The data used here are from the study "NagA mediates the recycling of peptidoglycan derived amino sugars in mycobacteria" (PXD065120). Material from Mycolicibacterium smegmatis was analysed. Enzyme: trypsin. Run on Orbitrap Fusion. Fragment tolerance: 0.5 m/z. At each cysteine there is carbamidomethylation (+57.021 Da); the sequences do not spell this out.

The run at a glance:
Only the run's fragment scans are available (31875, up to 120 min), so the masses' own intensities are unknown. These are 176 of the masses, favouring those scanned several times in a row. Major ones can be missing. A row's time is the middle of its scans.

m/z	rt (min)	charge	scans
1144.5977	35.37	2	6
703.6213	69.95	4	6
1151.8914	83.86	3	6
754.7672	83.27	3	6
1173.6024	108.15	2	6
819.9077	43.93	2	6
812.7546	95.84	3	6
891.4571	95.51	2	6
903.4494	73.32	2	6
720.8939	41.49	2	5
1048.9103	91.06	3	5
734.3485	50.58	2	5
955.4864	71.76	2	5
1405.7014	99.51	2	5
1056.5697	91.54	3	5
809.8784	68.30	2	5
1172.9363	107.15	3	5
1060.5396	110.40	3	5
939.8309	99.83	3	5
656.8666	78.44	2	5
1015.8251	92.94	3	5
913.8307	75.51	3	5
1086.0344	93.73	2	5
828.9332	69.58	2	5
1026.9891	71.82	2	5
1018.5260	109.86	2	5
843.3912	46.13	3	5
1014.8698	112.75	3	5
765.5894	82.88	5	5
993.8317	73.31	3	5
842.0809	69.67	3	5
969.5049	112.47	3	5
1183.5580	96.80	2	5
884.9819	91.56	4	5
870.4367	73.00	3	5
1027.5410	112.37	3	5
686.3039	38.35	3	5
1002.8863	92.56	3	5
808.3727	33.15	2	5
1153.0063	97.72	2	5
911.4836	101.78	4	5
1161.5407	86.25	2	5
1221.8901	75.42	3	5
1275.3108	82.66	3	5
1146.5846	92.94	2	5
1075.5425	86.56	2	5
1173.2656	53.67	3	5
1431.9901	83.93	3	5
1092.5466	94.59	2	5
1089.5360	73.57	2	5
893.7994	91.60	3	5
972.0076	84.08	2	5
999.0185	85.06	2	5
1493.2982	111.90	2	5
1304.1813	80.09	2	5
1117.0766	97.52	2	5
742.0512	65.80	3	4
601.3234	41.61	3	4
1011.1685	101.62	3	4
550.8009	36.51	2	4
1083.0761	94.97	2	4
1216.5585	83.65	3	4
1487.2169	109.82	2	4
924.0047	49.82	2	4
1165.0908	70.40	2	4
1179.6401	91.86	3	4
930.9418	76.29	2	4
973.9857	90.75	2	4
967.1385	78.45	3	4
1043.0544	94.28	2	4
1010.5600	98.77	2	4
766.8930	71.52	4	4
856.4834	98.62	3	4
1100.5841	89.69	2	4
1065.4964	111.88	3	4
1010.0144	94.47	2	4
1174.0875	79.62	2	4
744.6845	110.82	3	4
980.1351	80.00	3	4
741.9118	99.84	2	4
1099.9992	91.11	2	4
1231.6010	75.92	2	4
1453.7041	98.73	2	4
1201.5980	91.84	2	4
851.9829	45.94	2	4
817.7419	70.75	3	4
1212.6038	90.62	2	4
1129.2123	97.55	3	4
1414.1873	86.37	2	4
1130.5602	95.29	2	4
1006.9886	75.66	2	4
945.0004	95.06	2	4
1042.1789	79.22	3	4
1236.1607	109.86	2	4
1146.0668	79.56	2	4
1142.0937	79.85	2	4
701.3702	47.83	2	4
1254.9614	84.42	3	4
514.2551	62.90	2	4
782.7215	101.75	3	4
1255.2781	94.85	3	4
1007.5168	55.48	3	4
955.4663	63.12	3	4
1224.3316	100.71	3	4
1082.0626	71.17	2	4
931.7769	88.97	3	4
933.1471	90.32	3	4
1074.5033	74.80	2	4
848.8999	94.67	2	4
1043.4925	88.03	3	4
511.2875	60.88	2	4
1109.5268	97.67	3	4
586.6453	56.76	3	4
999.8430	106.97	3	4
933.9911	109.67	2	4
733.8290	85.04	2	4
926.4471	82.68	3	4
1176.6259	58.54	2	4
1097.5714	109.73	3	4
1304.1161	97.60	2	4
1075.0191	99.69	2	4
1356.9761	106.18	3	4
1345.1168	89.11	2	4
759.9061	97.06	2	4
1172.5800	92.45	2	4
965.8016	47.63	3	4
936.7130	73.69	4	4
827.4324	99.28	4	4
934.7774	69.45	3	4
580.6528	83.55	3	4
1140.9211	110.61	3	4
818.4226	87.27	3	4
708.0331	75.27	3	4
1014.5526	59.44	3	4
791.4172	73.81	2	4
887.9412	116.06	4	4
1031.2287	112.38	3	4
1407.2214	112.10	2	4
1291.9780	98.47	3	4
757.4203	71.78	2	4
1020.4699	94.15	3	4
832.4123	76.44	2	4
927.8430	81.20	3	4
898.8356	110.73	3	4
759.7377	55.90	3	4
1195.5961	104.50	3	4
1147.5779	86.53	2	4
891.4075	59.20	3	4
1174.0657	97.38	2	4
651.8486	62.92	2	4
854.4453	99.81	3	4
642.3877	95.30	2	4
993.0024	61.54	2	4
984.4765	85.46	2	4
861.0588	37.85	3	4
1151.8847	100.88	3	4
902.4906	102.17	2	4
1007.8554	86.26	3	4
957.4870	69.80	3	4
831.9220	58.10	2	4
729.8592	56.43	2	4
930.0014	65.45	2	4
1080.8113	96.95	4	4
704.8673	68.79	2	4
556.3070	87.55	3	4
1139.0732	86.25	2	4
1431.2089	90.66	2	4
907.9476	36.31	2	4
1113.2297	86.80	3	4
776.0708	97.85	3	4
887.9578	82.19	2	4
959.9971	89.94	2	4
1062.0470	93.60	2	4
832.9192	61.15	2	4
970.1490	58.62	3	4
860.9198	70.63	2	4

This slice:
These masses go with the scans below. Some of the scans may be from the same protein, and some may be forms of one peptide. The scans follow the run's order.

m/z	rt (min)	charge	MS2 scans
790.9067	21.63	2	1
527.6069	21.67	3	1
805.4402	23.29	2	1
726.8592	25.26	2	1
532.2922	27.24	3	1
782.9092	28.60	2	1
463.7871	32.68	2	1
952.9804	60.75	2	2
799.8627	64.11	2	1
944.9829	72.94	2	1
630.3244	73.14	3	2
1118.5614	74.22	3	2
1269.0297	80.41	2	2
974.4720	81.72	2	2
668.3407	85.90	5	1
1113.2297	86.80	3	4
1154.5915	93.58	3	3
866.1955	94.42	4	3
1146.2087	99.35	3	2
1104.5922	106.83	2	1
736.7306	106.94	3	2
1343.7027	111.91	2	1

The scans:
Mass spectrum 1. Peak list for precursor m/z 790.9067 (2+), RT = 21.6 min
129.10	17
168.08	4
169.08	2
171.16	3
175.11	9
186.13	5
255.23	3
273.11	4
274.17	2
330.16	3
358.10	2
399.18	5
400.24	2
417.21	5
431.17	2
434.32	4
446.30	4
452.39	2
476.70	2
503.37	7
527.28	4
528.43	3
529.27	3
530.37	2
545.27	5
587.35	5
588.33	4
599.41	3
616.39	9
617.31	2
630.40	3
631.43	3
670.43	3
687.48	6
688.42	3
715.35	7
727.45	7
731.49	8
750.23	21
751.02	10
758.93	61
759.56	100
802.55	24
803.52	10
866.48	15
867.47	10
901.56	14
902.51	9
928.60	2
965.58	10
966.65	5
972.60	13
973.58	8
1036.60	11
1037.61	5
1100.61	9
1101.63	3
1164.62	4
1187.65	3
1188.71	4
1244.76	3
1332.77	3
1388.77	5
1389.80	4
Peak identities:
175.11: y1
446.30: y4
866.48: y8
965.58: y9
1036.60: y10
1164.62: y11
186.13: b2
273.11: b3
330.16: b4
417.21: b5
545.27: b6
616.39: b7
715.35: b8
168.08: b2-H2O
255.23: b3-H2O
399.18: b5-H2O
527.28: b6-H2O
599.41: b7-NH3
1188.71: b13-H2O
1388.77: b15-H2O
687.48: a8
617.31: b7 isotope
867.47: y8 isotope
966.65: y9 isotope
1037.61: y10 isotope
Sequence: KGSGSQAVATTM[+15.9949]ATVR
Reliability: 99%
Source protein: Pyruvate dehydrogenase E1 component (aceE, A0R0B0)

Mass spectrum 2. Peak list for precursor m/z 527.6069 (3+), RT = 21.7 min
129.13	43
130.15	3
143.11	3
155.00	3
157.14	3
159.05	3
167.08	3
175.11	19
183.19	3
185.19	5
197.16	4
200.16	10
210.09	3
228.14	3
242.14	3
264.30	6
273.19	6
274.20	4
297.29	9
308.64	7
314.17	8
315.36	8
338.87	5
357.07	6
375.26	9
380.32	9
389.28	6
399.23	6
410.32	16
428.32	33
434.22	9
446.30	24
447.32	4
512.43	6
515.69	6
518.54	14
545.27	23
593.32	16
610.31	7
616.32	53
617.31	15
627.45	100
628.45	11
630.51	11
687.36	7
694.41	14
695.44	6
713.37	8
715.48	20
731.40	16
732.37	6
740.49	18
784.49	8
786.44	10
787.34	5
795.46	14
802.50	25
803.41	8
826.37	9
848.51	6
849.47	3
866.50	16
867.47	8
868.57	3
Same neutral mass as scan 1, in a different charge state and at about the same time. The peaks in common include scan 1's b3, b6, b7, b8, y1, y4 and y8.
Peak identities:
175.11: y1
375.26: y3
446.30: y4
593.32: y5
297.29: y5++
694.41: y6
795.46: y7
866.50: y8
434.22: y8++
273.19: b3
545.27: b6
616.32: b7
308.64: b7++
715.48: b8
786.44: b9
157.14: y1-H2O
428.32: y4-H2O
399.23: b5-H2O
447.32: y4 isotope
617.31: b7 isotope
695.44: y6 isotope
787.34: b9 isotope
867.47: y8 isotope
Sequence: KGSGSQAVATTM[+15.9949]ATVR
Reliability: 99%
Source protein: Pyruvate dehydrogenase E1 component (aceE, A0R0B0)

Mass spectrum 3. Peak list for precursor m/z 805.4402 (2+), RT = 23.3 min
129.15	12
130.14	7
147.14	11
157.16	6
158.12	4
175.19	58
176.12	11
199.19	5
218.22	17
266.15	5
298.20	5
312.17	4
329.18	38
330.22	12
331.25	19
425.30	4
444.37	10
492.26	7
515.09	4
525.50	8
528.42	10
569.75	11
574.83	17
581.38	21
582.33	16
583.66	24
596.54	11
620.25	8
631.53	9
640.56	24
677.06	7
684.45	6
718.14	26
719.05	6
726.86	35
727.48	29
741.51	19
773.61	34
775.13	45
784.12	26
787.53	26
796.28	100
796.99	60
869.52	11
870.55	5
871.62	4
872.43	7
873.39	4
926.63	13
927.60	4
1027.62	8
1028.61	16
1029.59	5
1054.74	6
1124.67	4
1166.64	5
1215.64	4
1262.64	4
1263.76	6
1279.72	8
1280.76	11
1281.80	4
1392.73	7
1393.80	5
Peak identities:
147.14: y1
218.22: y2
331.25: y3
444.37: y4
741.51: y7
926.63: y9
1054.74: y10
596.54: y11++
684.45: b6
1166.64: b11
1279.72: b12
640.56: b12++
1392.73: b13
129.15: y1-H2O
1262.64: b12-NH3
525.50: y5-H2O or b10-H2O++
869.52: y8 or b8
796.28: precursor-H2O++
927.60: y9 isotope
1393.80: b13 isotope
Sequence: AAM[+15.9949]EHKGQPTVILAK
Reliability: 99%
Source protein: Pyruvate dehydrogenase E1 component (aceE, A0R0B0)

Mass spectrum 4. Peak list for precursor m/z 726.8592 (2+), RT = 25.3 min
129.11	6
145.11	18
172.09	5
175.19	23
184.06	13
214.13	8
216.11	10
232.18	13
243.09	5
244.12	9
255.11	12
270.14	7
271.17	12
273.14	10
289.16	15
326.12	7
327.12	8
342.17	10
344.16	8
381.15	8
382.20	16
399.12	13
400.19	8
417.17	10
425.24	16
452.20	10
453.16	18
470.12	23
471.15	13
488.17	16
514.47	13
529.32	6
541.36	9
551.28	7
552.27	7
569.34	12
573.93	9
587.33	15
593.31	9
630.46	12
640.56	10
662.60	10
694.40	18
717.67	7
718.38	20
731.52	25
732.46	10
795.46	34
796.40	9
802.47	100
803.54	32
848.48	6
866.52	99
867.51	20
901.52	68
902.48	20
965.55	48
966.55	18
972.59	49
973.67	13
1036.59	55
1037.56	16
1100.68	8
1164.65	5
Relative to scan 1, the neutral mass is about 128.10 Da lighter. Recurring here: scan 1's y1, y8, y9, y10 and y11. Shifted by that mass: scan 1's b3 to 145.11 (b2 here), b5 to 289.16 (b4 here), b6 to 417.17 (b5 here), b7 to 488.17 (b6 here), b8 to 587.33 (b7 here).
Peak identities:
175.19: y1
593.31: y5
694.40: y6
795.46: y7
866.52: y8
965.55: y9
1036.59: y10
1164.65: y11
145.11: b2
289.16: b4
417.17: b5
488.17: b6
587.33: b7
848.48: y8-H2O
184.06: b3-H2O
271.17: b4-H2O
399.12: b5-H2O
569.34: b7-H2O
796.40: y7 isotope
867.51: y8 isotope
966.55: y9 isotope
1037.56: y10 isotope
Sequence: GSGSQAVATTM[+15.9949]ATVR
Reliability: 99%
Source protein: Pyruvate dehydrogenase E1 component (aceE, A0R0B0)

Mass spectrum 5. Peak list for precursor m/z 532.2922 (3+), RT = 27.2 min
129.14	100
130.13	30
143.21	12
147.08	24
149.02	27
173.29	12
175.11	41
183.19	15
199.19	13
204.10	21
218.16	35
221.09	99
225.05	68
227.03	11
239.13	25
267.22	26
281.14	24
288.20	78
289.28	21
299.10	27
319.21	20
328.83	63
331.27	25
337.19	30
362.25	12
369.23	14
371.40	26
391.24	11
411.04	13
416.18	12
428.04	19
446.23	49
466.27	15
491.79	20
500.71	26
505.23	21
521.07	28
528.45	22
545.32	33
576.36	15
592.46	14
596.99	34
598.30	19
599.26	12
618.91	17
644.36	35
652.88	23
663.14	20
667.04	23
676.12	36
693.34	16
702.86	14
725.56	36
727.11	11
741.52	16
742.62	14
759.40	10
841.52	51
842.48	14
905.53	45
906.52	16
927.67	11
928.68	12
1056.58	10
Relative to scan 3, the neutral mass is about 15.01 Da lighter. Recurring here: scan 3's y1, y2, y3, y7 and y11++.
Peak identities:
147.08: y1
218.16: y2
331.27: y3
644.36: y6
741.52: y7
371.40: y7++
927.67: y9
528.45: y10++
596.99: y11++
727.11: y13++
143.21: b2
428.04: b8++
576.36: b11++
129.14: y1-H2O
Sequence: AAMEHKGQ[+0.9840]PTVILAK
Reliability: 95%
Source protein: Pyruvate dehydrogenase E1 component (aceE, A0R0B0)

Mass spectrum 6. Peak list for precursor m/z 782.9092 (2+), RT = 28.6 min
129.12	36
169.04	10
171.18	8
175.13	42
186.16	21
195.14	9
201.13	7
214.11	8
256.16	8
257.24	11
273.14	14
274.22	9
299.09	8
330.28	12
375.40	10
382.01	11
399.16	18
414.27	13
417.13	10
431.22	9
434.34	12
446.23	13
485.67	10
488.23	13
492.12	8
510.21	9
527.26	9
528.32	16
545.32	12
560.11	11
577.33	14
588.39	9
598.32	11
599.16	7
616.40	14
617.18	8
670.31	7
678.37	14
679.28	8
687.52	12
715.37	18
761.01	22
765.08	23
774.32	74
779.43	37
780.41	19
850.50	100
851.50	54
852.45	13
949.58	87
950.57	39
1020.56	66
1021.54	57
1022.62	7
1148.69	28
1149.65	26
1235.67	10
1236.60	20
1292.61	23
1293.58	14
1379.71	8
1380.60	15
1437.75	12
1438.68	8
Against scan 1, this peptide measures about 15.99 Da lighter. Shared peaks include scan 1's b3, b4, b5, b6, b7, b8, y1 and y4. Shifted by that mass: scan 1's y8 to 850.50, y9 to 949.58, y10 to 1020.56, y11 to 1148.69.
Peak identities:
175.13: y1
274.22: y2
446.23: y4
577.33: y5
678.37: y6
779.43: y7
850.50: y8
949.58: y9
1020.56: y10
1148.69: y11
1235.67: y12
1292.61: y13
1379.71: y14
186.16: b2
273.14: b3
330.28: b4
417.13: b5
545.32: b6
616.40: b7
715.37: b8
257.24: y2-NH3
169.04: b2-NH3
399.16: b5-H2O
527.26: b6-H2O
528.32: b6-NH3
598.32: b7-H2O
588.39: a7
256.16: b3-NH3 or y2-H2O
774.32: precursor-H2O++
679.28: y6 isotope
780.41: y7 isotope
851.50: y8 isotope
950.57: y9 isotope
1293.58: y13 isotope
Sequence: KGSGSQAVATTMATVR
Reliability: 99%
Source protein: Pyruvate dehydrogenase E1 component (aceE, A0R0B0)

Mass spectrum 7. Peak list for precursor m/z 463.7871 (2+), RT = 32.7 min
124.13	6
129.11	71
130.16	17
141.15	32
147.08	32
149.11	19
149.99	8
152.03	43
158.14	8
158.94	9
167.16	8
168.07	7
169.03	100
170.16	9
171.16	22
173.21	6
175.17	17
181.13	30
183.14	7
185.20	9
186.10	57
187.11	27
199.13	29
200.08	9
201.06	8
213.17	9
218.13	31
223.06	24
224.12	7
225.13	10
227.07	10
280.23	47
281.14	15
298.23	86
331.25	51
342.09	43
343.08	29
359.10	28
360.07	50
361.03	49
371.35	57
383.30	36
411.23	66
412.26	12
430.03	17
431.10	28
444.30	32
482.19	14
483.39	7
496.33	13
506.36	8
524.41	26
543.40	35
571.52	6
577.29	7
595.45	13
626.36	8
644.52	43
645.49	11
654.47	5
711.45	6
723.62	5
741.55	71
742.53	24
Compared with scan 5, this peptide measures about 668.30 Da lighter. The peaks in common include scan 5's y1, y2, y3, y6, y7 and y7++.
Peak identities:
147.08: y1
218.13: y2
331.25: y3
444.30: y4
543.40: y5
644.52: y6
741.55: y7
371.35: y7++
186.10: b2
129.11: y1-H2O
626.36: y6-H2O
723.62: y7-H2O
169.03: b2-NH3
158.14: a2
645.49: y6 isotope
742.53: y7 isotope
Sequence: GQPTVILAK
Reliability: 99%
Source protein: Pyruvate dehydrogenase E1 component (aceE, A0R0B0)

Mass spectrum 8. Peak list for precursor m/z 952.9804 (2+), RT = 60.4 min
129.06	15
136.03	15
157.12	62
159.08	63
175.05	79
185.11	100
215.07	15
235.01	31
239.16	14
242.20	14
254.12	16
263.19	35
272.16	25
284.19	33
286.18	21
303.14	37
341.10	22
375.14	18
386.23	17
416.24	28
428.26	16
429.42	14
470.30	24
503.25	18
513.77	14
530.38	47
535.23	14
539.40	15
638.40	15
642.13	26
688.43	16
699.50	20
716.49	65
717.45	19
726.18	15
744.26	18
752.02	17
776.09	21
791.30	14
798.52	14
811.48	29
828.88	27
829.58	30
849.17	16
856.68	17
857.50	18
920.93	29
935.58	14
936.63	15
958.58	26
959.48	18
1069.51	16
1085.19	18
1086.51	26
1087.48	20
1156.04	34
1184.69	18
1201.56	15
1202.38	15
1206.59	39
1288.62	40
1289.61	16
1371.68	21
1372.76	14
Peak identities:
175.05: y1
303.14: y2
416.24: y3
530.38: y4
716.49: y5
829.58: y6
958.58: y7
1086.51: y8
1201.56: y9
1288.62: y10
776.09: y12++
185.11: b2
284.19: b3
470.30: b5
286.18: y2-NH3
1069.51: y8-NH3
1184.69: y9-NH3
157.12: a2 or y1-H2O
811.48: y6-H2O or y13++
159.08: imm. W
717.45: y5 isotope
959.48: y7 isotope
1087.48: y8 isotope
1202.38: y9 isotope
1289.61: y10 isotope
Sequence: ALVADM[+15.9949]SDQEIWNLKR
Reliability: 99%
Source protein: Pyruvate dehydrogenase E1 component (aceE, A0R0B0)

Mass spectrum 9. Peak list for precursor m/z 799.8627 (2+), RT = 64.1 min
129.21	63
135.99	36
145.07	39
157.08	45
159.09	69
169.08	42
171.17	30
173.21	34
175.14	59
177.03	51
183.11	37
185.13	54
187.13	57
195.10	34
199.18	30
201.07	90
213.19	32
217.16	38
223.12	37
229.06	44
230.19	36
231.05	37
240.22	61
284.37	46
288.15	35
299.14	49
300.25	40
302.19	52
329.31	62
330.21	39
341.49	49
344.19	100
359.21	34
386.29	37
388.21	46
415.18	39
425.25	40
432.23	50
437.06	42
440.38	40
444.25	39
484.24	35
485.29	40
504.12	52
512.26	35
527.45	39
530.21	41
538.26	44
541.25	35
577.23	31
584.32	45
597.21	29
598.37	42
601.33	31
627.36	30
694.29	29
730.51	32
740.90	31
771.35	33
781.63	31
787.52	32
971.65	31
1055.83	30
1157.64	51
Peak identities:
177.03: y2
771.35: y8
229.06: b2
344.19: b3
530.21: b5
601.33: b6
201.07: a2
135.99: imm. Y
Sequence: IDDVSAAGVSYADTGSA
Reliability: 90%
Source protein: Pyruvate dehydrogenase E1 component (aceE, A0R0B0)

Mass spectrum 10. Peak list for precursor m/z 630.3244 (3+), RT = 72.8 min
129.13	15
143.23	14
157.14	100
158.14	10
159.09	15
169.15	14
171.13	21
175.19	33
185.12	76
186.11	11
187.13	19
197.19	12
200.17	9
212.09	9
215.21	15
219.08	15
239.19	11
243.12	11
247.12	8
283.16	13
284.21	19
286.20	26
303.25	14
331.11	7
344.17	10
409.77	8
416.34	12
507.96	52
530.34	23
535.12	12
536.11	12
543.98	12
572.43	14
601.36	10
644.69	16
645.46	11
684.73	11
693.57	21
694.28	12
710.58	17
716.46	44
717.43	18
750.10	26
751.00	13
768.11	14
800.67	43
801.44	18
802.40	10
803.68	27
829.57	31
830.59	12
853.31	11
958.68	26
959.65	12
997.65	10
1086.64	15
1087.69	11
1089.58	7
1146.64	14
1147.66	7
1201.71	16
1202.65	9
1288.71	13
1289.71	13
Relative to scan 8, this peptide measures about 15.99 Da lighter. Recurring here: scan 8's y3, y4, y5, y6, y7, y8, y9 and y10. Shifted by that mass, divided by the ion's charge: that scan's y12++ to 768.11.
Peak identities:
175.19: y1
303.25: y2
416.34: y3
530.34: y4
716.46: y5
829.57: y6
958.68: y7
1086.64: y8
543.98: y8++
1201.71: y9
1288.71: y10
710.58: y11++
768.11: y12++
803.68: y13++
853.31: y14++
185.12: b2
284.21: b3
286.20: y2-NH3
157.14: y1-H2O or a2
601.36: b6 or y9++
159.09: imm. W
717.43: y5 isotope
830.59: y6 isotope
959.65: y7 isotope
1087.69: y8 isotope
1202.65: y9 isotope
1289.71: y10 isotope
Sequence: ALVADMSDQEIWNLKR
Reliability: 99%
Source protein: Pyruvate dehydrogenase E1 component (aceE, A0R0B0)

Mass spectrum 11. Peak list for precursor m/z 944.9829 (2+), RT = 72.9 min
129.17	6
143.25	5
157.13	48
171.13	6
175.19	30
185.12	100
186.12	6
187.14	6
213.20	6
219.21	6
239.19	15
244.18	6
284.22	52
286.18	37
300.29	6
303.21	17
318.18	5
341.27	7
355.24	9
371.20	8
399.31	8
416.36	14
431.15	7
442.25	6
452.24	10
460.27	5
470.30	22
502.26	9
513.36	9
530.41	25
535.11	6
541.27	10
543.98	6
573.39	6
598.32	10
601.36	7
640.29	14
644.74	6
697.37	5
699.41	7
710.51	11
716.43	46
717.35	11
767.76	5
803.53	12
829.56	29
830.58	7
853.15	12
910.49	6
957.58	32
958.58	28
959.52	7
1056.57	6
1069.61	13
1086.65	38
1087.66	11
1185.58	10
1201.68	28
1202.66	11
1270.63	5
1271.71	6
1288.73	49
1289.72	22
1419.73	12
The same neutral mass as scan 10, in a different charge state and at about the same time. The peaks in common include scan 10's y6, y7, y8, y8++, y9, y10, y11++ and y14++.
Peak identities:
175.19: y1
303.21: y2
416.36: y3
530.41: y4
716.43: y5
829.56: y6
958.58: y7
1086.65: y8
543.98: y8++
1201.68: y9
1288.73: y10
1419.73: y11
710.51: y11++
853.15: y14++
185.12: b2
284.22: b3
355.24: b4
470.30: b5
601.36: b6
399.31: y3-NH3
513.36: y4-NH3
699.41: y5-NH3
1069.61: y8-NH3
1270.63: y10-H2O
1271.71: y10-NH3
452.24: b5-H2O
157.13: a2
442.25: a5
573.39: a6
803.53: y13++ or b8
717.35: y5 isotope
830.58: y6 isotope
959.52: y7 isotope
1087.66: y8 isotope
1202.66: y9 isotope
1289.72: y10 isotope
Sequence: ALVADMSDQEIWNLKR
Reliability: 99%
Source protein: Pyruvate dehydrogenase E1 component (aceE, A0R0B0)

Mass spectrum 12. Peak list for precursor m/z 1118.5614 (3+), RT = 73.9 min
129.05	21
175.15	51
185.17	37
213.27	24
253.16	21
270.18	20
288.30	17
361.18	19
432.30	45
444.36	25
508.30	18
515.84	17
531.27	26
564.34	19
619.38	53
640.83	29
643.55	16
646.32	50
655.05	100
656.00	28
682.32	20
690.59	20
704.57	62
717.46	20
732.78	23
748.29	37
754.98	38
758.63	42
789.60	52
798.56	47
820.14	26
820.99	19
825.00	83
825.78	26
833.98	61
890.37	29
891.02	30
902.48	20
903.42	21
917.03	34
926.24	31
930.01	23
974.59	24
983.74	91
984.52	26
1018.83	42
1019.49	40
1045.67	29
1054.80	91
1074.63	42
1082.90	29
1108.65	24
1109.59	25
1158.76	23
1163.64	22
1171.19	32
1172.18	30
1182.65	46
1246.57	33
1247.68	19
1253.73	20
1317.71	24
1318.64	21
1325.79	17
Peak identities:
175.15: y1
508.30: y3
1246.57: y11
1317.71: y12
270.18: b2
619.38: b5
748.29: b6
1074.63: b10
655.05: b12++
704.57: b13++
798.56: b15++
833.98: b16++
890.37: b17++
926.24: b18++
983.74: b19++
1018.83: b20++
1054.80: b21++
825.00: b16-H2O++
917.03: b18-H2O++
1045.67: b21-H2O++
754.98: b14++ or b23+++
1082.90: b22++ or y21-H2O++
1247.68: y11 isotope
1318.64: y12 isotope
Sequence: LRHPDEPAGTPHVTSALADAAGPVIAVSDWM[+15.9949]R
Reliability: 99%
Source protein: Pyruvate dehydrogenase E1 component (aceE, A0R0B0)

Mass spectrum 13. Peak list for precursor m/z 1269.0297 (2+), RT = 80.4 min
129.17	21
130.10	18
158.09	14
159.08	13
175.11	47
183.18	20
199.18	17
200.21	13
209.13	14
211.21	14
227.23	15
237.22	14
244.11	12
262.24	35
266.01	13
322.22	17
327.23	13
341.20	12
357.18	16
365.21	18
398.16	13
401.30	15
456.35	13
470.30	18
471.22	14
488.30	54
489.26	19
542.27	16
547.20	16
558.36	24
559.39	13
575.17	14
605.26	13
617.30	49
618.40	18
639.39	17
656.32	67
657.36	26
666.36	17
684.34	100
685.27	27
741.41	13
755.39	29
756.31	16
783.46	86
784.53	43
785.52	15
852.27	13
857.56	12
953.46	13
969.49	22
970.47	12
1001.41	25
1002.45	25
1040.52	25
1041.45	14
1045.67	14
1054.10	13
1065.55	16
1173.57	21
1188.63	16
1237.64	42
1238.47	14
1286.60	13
Peak identities:
175.11: y1
262.24: y2
488.30: y4
617.30: y5
1065.55: y9
1237.64: y11
547.20: b5
684.34: b6
783.46: b7
969.49: b8
1040.52: b9
470.30: y4-H2O
199.18: b2-H2O
401.30: b4-H2O
666.36: b6-H2O
656.32: a6
755.39: a7
489.26: y4 isotope
618.40: y5 isotope
685.27: b6 isotope
784.53: b7 isotope
970.47: b8 isotope
1041.45: b9 isotope
1238.47: y11 isotope
Sequence: DTSDQHVWAFLGDGEM[+15.9949]DEPESR
Reliability: 99%
Source protein: Pyruvate dehydrogenase E1 component (aceE, A0R0B0)

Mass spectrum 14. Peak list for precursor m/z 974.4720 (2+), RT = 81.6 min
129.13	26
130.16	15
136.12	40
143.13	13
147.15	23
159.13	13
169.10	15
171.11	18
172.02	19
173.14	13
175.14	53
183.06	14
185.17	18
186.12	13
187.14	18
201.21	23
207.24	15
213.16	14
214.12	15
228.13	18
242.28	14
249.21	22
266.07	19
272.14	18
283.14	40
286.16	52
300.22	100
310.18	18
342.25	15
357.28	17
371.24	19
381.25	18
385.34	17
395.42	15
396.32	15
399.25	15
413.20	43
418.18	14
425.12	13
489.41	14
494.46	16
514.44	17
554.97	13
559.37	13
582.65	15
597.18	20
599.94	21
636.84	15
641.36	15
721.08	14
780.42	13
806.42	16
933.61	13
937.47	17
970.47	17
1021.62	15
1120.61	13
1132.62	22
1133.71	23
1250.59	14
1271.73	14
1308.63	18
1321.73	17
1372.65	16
Peak identities:
147.15: y1
310.18: y2
381.25: y3
494.46: y4
641.36: y5
970.47: y8
1271.73: y11
1372.65: y12
172.02: b2
300.22: b3
413.20: b4
129.13: y1-H2O
283.14: b3-NH3
272.14: a3
136.12: imm. Y
Sequence: NGQLYTSVDSELM[+15.9949]LAYK
Reliability: 99%
Source protein: Pyruvate dehydrogenase E1 component (aceE, A0R0B0)

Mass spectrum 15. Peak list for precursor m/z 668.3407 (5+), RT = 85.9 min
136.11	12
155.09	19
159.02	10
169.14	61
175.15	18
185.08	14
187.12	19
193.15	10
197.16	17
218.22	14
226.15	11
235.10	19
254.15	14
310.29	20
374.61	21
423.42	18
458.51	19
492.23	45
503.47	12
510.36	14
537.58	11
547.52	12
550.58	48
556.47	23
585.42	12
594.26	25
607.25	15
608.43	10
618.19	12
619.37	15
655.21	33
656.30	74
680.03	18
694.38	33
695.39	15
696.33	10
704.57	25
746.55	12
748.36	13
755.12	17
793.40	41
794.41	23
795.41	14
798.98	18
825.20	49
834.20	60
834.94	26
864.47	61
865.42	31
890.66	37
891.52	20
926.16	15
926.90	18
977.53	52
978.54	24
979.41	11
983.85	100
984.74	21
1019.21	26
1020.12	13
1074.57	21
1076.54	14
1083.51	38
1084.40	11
Relative to scan 12, this peptide measures about 16.00 Da lighter. The peaks in common include that scan's b12++, b13++, b16++, b17++, b18++, b19++, b20++ and y1. Moved by the same mass: scan 12's y3 to 492.23.
Peak identities:
175.15: y1
492.23: y3
607.25: y4
694.38: y5
793.40: y6
864.47: y7
977.53: y8
1076.54: y9
619.37: b5
310.29: b5++
748.36: b6
423.42: b7++
1074.57: b10
655.21: b12++
704.57: b13++
834.20: b16++
890.66: b17++
926.16: b18++
983.85: b19++
656.30: b19+++
1019.21: b20++
680.03: b20+++
1083.51: b22++
755.12: b14++ or b23+++
159.02: imm. W
695.39: y5 isotope
794.41: y6 isotope
865.42: y7 isotope
978.54: y8 isotope
Sequence: LRHPDEPAGTPHVTSALADAAGPVIAVSDWMR
Reliability: 99%
Source protein: Pyruvate dehydrogenase E1 component (aceE, A0R0B0)

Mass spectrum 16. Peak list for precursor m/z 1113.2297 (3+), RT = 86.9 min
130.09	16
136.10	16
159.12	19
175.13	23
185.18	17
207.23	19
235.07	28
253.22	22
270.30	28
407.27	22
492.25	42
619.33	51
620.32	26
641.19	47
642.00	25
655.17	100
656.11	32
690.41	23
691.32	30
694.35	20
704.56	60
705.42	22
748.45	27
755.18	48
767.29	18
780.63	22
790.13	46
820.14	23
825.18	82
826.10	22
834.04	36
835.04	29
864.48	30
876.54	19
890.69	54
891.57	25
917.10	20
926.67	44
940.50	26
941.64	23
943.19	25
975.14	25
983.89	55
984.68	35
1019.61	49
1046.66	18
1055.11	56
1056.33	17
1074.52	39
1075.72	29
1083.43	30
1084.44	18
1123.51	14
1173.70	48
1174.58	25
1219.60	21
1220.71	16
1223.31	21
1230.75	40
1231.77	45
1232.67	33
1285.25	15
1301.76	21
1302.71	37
The same neutral mass as scan 15, in a different charge state. Shared peaks include scan 15's b16++, b17++, b19++, b22++, y1, y3, y5 and y7.
Peak identities:
175.13: y1
492.25: y3
694.35: y5
864.48: y7
1173.70: y10
1230.75: y11
1301.76: y12
270.30: b2
136.10: b2++
407.27: b3
619.33: b5
748.45: b6
1074.52: b10
655.17: b12++
704.56: b13++
834.04: b16++
890.69: b17++
983.89: b19++
1083.43: b22++
917.10: b18-H2O++
755.18: b14++ or b23+++
159.12: imm. W
620.32: b5 isotope
1075.72: b10 isotope
1174.58: y10 isotope
Sequence: LRHPDEPAGTPHVTSALADAAGPVIAVSDWMR
Reliability: 99%
Source protein: Pyruvate dehydrogenase E1 component (aceE, A0R0B0)

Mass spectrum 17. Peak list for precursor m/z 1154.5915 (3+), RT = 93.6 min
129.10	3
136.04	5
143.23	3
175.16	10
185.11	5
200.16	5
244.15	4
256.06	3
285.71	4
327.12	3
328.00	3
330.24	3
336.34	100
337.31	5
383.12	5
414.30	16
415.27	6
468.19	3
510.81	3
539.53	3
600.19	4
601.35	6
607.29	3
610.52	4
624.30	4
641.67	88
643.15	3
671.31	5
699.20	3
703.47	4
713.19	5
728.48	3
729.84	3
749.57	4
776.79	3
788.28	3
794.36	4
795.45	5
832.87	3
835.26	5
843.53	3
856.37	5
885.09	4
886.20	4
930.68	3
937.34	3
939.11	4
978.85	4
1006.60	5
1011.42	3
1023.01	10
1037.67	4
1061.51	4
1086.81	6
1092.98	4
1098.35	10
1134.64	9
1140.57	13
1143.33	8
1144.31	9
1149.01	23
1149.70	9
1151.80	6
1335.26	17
Peak identities:
175.16: y1
414.30: y4
285.71: y5++
671.31: y6
336.34: y6++
510.81: y9++
641.67: y12++
749.57: y14++
885.09: y17++
1143.33: y22++
1023.01: y28+++
1098.35: y30+++
794.36: b7
1134.64: y22-H2O++
143.23: a2
1149.01: precursor-H2O+++
136.04: imm. Y
415.27: y4 isotope
Sequence: AVPEQIRPWVPGTYVTLGTDGFGFSDTRPAAR
Reliability: 90%
Source protein: Pyruvate dehydrogenase E1 component (aceE, A0R0B0)

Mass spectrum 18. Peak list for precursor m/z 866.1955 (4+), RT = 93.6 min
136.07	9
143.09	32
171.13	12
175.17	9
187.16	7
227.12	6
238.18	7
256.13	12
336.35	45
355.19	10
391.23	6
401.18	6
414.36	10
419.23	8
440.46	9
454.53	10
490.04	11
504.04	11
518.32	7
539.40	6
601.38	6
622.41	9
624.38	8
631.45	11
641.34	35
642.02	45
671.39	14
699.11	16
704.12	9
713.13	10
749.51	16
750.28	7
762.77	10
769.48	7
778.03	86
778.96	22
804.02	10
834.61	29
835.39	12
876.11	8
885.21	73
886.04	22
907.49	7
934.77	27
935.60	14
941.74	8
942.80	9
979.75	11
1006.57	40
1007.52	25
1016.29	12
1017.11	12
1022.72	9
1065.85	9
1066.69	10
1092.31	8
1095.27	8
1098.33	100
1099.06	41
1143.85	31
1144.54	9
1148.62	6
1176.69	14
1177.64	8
The same neutral mass as scan 17, in a different charge state and at about the same time. The peaks in common include scan 17's y4, y6, y6++, y12++, y14++, y17++, y28+++ and y30+++.
Peak identities:
175.17: y1
414.36: y4
671.39: y6
336.35: y6++
641.34: y12++
699.11: y13++
749.51: y14++
778.03: y15++
834.61: y16++
885.21: y17++
934.77: y18++
1016.29: y19++
1066.69: y20++
1095.27: y21++
1143.85: y22++
762.77: y22+++
1022.72: y28+++
1065.85: y29+++
1098.33: y30+++
171.13: b2
1176.69: b10
769.48: y7-NH3
876.11: y17-H2O++
143.09: a2
1148.62: a10
136.07: imm. Y
1177.64: b10 isotope
Sequence: AVPEQIRPWVPGTYVTLGTDGFGFSDTRPAAR
Reliability: 99%
Source protein: Pyruvate dehydrogenase E1 component (aceE, A0R0B0)

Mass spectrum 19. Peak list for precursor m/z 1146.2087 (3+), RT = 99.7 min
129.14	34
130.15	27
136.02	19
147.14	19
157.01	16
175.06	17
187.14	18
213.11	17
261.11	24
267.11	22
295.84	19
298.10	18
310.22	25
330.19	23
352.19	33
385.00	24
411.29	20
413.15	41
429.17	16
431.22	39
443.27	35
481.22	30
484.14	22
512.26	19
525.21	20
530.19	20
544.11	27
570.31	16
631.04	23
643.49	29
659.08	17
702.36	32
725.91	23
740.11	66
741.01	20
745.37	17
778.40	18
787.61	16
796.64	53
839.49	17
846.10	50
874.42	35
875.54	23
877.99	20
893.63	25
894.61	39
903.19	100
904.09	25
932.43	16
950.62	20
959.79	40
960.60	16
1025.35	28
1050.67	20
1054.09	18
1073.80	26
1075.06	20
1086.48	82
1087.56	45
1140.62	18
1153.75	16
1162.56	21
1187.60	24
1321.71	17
Peak identities:
147.14: y1
310.22: y2
411.29: y3
702.36: y5
874.42: y7
1086.48: y9
1187.60: y10
932.43: y25+++
431.22: b3
530.19: b4
643.49: b5
893.63: b7
740.11: b13++
796.64: b14++
846.10: b15++
903.19: b16++
959.79: b17++
1025.35: b18++
129.14: y1-H2O
298.10: b2-H2O
413.15: b3-H2O
512.26: b4-H2O
950.62: b17-H2O++
1140.62: precursor-H2O+++
136.02: imm. Y
875.54: y7 isotope
1087.56: y9 isotope
Sequence: EWDVLLHADRDGALVNLMNSTPDGDYQTYK
Reliability: 99%
Source protein: Pyruvate dehydrogenase E1 component (aceE, A0R0B0)

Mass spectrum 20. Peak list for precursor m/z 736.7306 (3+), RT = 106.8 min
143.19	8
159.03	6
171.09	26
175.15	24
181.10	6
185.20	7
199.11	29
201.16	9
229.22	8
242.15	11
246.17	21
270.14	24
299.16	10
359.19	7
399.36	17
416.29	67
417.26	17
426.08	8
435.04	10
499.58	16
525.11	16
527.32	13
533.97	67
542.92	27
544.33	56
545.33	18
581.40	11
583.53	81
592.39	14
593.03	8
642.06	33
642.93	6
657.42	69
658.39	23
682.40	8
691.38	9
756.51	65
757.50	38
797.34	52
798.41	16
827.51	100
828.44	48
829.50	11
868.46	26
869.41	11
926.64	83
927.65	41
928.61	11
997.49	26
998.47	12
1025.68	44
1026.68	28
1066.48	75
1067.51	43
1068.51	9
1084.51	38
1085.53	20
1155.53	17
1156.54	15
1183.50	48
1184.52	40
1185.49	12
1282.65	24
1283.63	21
Peak identities:
175.15: y1
246.17: y2
359.19: y3
416.29: y4
544.33: y5
657.42: y6
756.51: y7
827.51: y8
926.64: y9
1025.68: y10
581.40: b4
682.40: b5
797.34: b6
868.46: b7
435.04: b7++
997.49: b8
499.58: b8++
1084.51: b9
542.92: b9++
1183.50: b10
592.39: b10++
1282.65: b11
642.06: b11++
691.38: b12++
229.22: y2-NH3
527.32: y5-NH3
1066.48: b9-H2O
583.53: b10-H2O++
399.36: b6++ or y4-NH3
417.26: y4 isotope
545.33: y5 isotope
658.39: y6 isotope
757.50: y7 isotope
798.41: b6 isotope
828.44: y8 isotope
869.41: b7 isotope
927.65: y9 isotope
998.47: b8 isotope
1067.51: b9-H2O isotope
1085.53: b9 isotope
1184.52: b10 isotope
1283.63: b11 isotope
Sequence: RYFNTDAESVVVAVLQGLAR
Reliability: 99%
Source protein: Pyruvate dehydrogenase E1 component (aceE, A0R0B0)

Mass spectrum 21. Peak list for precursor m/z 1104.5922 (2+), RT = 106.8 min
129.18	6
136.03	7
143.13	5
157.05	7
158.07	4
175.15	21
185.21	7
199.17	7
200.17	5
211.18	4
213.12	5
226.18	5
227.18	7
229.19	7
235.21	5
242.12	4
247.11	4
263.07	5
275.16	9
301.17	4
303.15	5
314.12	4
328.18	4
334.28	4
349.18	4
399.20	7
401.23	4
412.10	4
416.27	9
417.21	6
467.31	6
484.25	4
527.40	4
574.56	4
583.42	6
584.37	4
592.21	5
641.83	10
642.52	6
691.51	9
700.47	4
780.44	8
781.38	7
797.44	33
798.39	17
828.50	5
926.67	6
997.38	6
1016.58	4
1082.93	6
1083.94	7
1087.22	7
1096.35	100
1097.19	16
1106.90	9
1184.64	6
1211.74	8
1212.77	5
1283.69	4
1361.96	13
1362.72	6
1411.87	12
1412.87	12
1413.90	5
Same neutral mass as scan 20, at another charge and at about the same time. Shared peaks include that scan's b6, b8, b11++, b12++, y1, y4 and y9.
Peak identities:
175.15: y1
416.27: y4
926.67: y9
1211.74: y12
1411.87: y14
467.31: b3
797.44: b6
997.38: b8
641.83: b11++
691.51: b12++
157.05: y1-H2O
229.19: y2-NH3
399.20: y4-NH3
527.40: y5-NH3
303.15: b2-NH3
780.44: b6-NH3
129.18: a1
136.03: imm. Y
798.39: b6 isotope
1212.77: y12 isotope
1412.87: y14 isotope
Sequence: RYFNTDAESVVVAVLQGLAR
Reliability: 90%
Source protein: Pyruvate dehydrogenase E1 component (aceE, A0R0B0)

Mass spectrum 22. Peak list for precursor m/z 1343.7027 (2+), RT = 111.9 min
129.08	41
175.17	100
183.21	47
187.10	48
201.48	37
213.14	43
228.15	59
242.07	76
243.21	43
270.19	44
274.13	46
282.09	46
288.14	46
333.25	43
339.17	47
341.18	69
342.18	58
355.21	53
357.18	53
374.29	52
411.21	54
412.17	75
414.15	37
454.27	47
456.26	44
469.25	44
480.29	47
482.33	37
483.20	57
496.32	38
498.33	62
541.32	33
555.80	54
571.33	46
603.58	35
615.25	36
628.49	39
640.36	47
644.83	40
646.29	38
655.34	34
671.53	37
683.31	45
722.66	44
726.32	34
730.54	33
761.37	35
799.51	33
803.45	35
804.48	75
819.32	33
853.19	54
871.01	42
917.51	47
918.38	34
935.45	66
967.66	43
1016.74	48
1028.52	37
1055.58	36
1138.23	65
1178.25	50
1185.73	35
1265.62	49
Peak identities:
175.17: y1
804.48: y6
917.51: y7
1016.74: y8
1138.23: y20++
412.17: b4
967.66: b10
918.38: y7 isotope
Sequence: GLIQVAANEALDNLTFVINCNLQR
Reliability: 90%
Source protein: Pyruvate dehydrogenase E1 component (aceE, A0R0B0)

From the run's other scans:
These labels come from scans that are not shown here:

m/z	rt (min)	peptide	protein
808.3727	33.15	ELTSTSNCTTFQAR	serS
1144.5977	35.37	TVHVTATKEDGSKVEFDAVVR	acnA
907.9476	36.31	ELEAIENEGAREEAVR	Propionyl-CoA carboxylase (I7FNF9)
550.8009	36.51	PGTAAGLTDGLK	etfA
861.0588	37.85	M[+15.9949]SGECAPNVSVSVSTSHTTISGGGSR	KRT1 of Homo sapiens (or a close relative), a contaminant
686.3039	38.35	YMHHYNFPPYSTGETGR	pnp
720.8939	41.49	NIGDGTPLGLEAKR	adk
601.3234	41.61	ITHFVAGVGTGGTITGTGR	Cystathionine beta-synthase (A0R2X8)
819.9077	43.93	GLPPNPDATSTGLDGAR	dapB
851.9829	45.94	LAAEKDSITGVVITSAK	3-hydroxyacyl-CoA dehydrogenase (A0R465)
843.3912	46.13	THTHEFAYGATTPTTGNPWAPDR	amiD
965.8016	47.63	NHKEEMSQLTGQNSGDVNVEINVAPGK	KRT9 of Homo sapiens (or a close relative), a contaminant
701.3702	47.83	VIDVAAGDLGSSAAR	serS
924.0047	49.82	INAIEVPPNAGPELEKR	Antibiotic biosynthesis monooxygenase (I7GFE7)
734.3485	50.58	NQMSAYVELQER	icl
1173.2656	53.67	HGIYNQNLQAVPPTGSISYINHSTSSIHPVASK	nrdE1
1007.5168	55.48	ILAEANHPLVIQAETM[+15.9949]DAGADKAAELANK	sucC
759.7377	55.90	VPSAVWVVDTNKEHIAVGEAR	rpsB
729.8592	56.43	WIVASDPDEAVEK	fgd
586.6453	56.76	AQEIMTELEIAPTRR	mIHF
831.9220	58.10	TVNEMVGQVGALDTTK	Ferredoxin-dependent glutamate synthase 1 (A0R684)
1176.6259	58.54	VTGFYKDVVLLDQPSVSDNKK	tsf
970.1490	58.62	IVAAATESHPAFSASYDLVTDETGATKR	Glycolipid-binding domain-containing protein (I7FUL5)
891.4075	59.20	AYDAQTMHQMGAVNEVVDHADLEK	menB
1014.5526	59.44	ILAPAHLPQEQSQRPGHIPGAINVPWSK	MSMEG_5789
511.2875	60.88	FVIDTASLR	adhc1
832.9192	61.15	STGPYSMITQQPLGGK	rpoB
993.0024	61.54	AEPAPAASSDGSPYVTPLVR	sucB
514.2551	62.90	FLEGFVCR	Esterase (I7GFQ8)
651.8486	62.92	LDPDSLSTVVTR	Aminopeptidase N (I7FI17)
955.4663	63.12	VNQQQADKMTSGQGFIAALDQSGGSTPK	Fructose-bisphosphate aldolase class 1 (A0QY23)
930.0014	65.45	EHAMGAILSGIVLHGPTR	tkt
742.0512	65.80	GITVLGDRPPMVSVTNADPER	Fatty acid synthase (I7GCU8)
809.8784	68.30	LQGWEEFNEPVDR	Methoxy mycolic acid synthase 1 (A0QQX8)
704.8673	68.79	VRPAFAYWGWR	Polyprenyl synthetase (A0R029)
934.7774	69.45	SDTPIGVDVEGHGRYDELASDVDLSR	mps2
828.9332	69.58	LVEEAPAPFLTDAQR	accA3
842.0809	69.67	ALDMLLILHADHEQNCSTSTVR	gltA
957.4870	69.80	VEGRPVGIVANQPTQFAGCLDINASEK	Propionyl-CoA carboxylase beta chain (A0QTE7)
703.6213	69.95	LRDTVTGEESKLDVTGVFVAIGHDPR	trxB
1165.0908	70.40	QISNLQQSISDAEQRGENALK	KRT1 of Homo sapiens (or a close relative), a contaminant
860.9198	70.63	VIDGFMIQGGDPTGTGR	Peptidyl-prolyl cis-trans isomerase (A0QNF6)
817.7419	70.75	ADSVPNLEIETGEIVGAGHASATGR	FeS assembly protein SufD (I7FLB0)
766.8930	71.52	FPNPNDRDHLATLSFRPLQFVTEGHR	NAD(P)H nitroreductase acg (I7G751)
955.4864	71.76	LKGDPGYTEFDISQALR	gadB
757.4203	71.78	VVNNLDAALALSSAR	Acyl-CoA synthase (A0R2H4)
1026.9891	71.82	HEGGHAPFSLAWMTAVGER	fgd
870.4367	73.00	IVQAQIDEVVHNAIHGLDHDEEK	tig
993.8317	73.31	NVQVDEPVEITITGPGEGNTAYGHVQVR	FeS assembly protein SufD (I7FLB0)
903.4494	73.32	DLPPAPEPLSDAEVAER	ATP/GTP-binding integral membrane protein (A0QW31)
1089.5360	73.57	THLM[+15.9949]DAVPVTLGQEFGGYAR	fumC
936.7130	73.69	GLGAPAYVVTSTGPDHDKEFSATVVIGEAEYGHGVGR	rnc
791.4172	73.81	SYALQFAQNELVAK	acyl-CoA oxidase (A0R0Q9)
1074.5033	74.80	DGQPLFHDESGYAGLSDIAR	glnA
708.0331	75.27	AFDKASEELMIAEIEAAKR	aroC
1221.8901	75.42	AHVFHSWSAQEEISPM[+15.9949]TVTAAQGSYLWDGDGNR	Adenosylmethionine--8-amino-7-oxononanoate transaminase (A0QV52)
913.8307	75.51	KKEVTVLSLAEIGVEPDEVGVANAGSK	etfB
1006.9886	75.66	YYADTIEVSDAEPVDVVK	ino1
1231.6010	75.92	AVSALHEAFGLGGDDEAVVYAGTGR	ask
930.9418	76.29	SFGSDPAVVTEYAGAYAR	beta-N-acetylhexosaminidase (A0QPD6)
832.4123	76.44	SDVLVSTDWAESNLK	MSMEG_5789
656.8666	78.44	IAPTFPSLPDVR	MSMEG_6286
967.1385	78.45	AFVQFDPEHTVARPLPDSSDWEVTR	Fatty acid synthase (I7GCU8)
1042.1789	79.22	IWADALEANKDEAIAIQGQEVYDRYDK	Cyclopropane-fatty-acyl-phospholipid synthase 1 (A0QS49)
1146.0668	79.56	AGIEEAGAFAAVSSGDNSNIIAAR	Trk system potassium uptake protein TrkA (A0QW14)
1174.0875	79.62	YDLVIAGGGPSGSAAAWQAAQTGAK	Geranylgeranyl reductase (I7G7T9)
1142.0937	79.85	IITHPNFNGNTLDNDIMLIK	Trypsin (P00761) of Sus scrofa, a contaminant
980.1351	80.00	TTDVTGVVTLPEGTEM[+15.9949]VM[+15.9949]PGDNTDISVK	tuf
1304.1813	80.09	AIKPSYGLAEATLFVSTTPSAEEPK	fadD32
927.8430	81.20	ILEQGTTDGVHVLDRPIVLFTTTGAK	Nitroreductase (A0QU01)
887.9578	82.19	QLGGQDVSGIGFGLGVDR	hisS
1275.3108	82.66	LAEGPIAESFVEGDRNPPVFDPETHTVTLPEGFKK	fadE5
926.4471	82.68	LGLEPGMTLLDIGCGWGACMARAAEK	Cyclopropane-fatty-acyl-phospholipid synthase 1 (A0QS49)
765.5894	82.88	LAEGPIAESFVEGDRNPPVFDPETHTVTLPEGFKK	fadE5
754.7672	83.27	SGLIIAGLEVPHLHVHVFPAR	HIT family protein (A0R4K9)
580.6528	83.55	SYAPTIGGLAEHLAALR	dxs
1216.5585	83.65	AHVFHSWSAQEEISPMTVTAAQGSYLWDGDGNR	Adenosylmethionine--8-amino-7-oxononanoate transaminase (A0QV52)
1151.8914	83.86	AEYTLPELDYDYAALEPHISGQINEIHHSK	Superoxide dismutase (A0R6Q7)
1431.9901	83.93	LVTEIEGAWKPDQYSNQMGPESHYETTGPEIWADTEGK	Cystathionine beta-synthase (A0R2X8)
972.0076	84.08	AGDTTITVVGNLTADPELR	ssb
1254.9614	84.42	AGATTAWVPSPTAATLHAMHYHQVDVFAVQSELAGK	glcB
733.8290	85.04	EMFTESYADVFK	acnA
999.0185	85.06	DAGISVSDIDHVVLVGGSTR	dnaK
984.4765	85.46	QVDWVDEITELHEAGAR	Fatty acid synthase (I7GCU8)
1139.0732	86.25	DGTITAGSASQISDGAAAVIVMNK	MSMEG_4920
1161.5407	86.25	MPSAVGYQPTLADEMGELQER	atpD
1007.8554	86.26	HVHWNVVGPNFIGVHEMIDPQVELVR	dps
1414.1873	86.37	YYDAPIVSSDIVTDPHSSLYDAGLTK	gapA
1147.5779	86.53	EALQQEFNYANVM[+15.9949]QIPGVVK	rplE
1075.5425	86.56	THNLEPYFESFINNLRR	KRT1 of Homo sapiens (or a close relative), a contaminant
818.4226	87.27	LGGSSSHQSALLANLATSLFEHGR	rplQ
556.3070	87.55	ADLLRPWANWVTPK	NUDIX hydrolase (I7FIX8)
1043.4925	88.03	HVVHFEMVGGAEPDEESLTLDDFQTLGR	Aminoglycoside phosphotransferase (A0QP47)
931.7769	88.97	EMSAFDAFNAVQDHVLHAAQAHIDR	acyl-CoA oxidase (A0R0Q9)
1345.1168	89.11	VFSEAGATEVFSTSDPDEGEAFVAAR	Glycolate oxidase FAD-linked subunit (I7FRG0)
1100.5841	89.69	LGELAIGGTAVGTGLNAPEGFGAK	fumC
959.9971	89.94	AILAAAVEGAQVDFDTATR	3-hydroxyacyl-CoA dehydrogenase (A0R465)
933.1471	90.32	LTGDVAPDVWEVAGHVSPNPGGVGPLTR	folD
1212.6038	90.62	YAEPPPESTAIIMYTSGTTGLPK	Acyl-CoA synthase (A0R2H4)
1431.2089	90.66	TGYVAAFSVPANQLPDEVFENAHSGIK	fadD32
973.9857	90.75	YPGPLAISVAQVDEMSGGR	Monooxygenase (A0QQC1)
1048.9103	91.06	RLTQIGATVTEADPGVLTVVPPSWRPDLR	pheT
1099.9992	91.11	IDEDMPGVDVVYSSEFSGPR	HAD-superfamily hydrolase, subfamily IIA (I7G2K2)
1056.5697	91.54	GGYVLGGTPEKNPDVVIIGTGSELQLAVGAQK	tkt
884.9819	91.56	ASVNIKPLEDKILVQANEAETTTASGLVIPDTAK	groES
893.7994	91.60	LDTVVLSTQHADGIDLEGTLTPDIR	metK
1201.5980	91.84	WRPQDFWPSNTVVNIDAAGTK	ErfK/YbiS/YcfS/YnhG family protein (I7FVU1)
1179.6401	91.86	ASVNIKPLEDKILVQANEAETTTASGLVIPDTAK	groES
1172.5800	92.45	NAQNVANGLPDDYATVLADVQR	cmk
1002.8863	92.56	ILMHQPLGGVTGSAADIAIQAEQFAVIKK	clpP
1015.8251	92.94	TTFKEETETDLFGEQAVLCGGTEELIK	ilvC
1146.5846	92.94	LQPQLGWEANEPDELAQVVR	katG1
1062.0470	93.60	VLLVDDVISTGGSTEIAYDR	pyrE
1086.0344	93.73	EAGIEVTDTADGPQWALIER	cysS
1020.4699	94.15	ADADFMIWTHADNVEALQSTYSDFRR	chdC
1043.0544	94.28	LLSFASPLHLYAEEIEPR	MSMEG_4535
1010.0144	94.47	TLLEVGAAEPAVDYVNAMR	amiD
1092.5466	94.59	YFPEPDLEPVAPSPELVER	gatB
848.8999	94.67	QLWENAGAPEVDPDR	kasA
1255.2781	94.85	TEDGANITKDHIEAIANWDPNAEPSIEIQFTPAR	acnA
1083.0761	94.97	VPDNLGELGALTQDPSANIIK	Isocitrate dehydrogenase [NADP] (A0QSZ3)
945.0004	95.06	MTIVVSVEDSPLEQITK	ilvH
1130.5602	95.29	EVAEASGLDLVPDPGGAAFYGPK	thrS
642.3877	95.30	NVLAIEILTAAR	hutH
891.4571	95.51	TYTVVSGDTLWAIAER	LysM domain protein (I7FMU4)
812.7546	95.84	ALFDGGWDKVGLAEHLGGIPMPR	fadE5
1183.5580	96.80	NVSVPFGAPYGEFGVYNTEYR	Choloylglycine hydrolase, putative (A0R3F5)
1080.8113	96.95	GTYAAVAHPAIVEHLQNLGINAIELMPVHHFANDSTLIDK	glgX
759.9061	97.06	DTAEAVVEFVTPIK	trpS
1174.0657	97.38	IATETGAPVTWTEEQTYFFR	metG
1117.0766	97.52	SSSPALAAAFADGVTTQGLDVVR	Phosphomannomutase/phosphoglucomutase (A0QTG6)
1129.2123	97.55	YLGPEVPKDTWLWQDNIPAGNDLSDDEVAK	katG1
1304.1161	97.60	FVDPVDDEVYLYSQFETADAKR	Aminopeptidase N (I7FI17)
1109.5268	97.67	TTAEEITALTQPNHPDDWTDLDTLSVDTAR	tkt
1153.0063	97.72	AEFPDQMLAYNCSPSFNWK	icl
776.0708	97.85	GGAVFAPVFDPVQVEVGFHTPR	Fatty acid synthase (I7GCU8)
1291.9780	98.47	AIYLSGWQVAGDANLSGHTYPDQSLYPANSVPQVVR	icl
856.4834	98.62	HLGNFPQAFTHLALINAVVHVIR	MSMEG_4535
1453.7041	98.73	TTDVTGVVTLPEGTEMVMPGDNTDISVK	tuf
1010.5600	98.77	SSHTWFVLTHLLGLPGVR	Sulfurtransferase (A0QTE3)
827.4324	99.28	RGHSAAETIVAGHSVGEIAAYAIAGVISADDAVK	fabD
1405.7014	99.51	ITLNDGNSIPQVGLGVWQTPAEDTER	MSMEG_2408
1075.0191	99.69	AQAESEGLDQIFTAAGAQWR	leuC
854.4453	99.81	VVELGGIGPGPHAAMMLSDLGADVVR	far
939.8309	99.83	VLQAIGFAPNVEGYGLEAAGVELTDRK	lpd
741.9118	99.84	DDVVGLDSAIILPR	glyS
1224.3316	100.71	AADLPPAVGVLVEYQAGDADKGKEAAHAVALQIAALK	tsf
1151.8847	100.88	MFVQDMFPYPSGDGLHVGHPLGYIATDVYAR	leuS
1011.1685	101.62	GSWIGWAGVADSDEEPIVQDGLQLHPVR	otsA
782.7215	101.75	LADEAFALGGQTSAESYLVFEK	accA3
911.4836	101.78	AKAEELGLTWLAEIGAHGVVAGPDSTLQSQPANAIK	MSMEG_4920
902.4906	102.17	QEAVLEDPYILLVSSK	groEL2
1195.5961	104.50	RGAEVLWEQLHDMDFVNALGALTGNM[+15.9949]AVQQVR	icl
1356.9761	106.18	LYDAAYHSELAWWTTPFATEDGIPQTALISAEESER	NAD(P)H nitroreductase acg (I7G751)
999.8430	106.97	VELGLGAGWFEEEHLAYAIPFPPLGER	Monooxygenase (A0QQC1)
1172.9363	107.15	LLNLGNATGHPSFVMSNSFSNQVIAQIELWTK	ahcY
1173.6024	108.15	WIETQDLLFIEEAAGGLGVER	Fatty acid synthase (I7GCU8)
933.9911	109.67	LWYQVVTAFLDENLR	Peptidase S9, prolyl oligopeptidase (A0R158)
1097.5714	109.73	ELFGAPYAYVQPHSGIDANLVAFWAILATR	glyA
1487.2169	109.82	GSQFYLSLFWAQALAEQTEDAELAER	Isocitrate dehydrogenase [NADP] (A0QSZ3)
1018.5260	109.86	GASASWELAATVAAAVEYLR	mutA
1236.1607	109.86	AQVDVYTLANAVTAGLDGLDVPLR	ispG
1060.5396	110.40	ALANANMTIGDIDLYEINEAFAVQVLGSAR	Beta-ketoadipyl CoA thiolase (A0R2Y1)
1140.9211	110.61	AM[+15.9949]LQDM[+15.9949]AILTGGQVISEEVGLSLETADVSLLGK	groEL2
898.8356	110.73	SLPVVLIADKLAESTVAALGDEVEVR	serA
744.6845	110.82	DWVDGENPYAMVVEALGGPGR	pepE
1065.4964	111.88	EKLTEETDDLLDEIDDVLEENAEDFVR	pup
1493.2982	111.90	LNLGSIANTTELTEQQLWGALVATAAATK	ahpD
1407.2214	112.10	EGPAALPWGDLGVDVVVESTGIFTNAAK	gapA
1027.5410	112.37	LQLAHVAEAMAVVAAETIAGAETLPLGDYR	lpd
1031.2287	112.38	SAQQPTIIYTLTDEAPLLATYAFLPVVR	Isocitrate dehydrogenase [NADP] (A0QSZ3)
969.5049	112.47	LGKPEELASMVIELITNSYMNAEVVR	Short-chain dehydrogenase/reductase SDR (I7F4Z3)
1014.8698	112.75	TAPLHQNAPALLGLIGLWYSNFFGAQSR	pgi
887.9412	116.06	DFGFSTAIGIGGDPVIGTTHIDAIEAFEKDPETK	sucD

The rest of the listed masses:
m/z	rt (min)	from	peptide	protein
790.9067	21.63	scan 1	KGSGSQAVATTM[+15.9949]ATVR	aceE
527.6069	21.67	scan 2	KGSGSQAVATTM[+15.9949]ATVR	aceE
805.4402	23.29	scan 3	AAM[+15.9949]EHKGQPTVILAK	aceE
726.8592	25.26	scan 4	GSGSQAVATTM[+15.9949]ATVR	aceE
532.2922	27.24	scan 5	AAMEHKGQ[+0.9840]PTVILAK	aceE
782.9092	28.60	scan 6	KGSGSQAVATTMATVR	aceE
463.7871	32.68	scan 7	GQPTVILAK	aceE
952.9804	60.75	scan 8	ALVADM[+15.9949]SDQEIWNLKR	aceE
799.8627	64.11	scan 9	IDDVSAAGVSYADTGSA	aceE
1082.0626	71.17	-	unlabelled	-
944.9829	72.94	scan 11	ALVADMSDQEIWNLKR	aceE
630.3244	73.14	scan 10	ALVADMSDQEIWNLKR	aceE
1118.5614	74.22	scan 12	LRHPDEPAGTPHVTSALADAAGPVIAVSDWM[+15.9949]R	aceE
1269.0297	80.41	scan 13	DTSDQHVWAFLGDGEM[+15.9949]DEPESR	aceE
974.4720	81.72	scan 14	NGQLYTSVDSELM[+15.9949]LAYK	aceE
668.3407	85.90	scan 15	LRHPDEPAGTPHVTSALADAAGPVIAVSDWMR	aceE
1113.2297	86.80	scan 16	LRHPDEPAGTPHVTSALADAAGPVIAVSDWMR	aceE
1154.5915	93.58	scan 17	AVPEQIRPWVPGTYVTLGTDGFGFSDTRPAAR	aceE
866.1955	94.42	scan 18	AVPEQIRPWVPGTYVTLGTDGFGFSDTRPAAR	aceE
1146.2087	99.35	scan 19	EWDVLLHADRDGALVNLMNSTPDGDYQTYK	aceE
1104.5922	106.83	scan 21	RYFNTDAESVVVAVLQGLAR	aceE
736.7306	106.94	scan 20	RYFNTDAESVVVAVLQGLAR	aceE
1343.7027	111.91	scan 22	GLIQVAANEALDNLTFVINCNLQR	aceE

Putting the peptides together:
- Scans 1, 2, 3, 4, 5, 6, 7, 8, 9, 10, 11, 12, 13, 14, 15, 16, 17, 18, 19, 20, 21 and 22: 13 peptides of Pyruvate dehydrogenase E1 component (aceE, A0R0B0). These scans cover residues 248-293, 327-356, 376-391, 405-419, 519-534, 575-591, 812-895 and 913-929 of its 929 residues.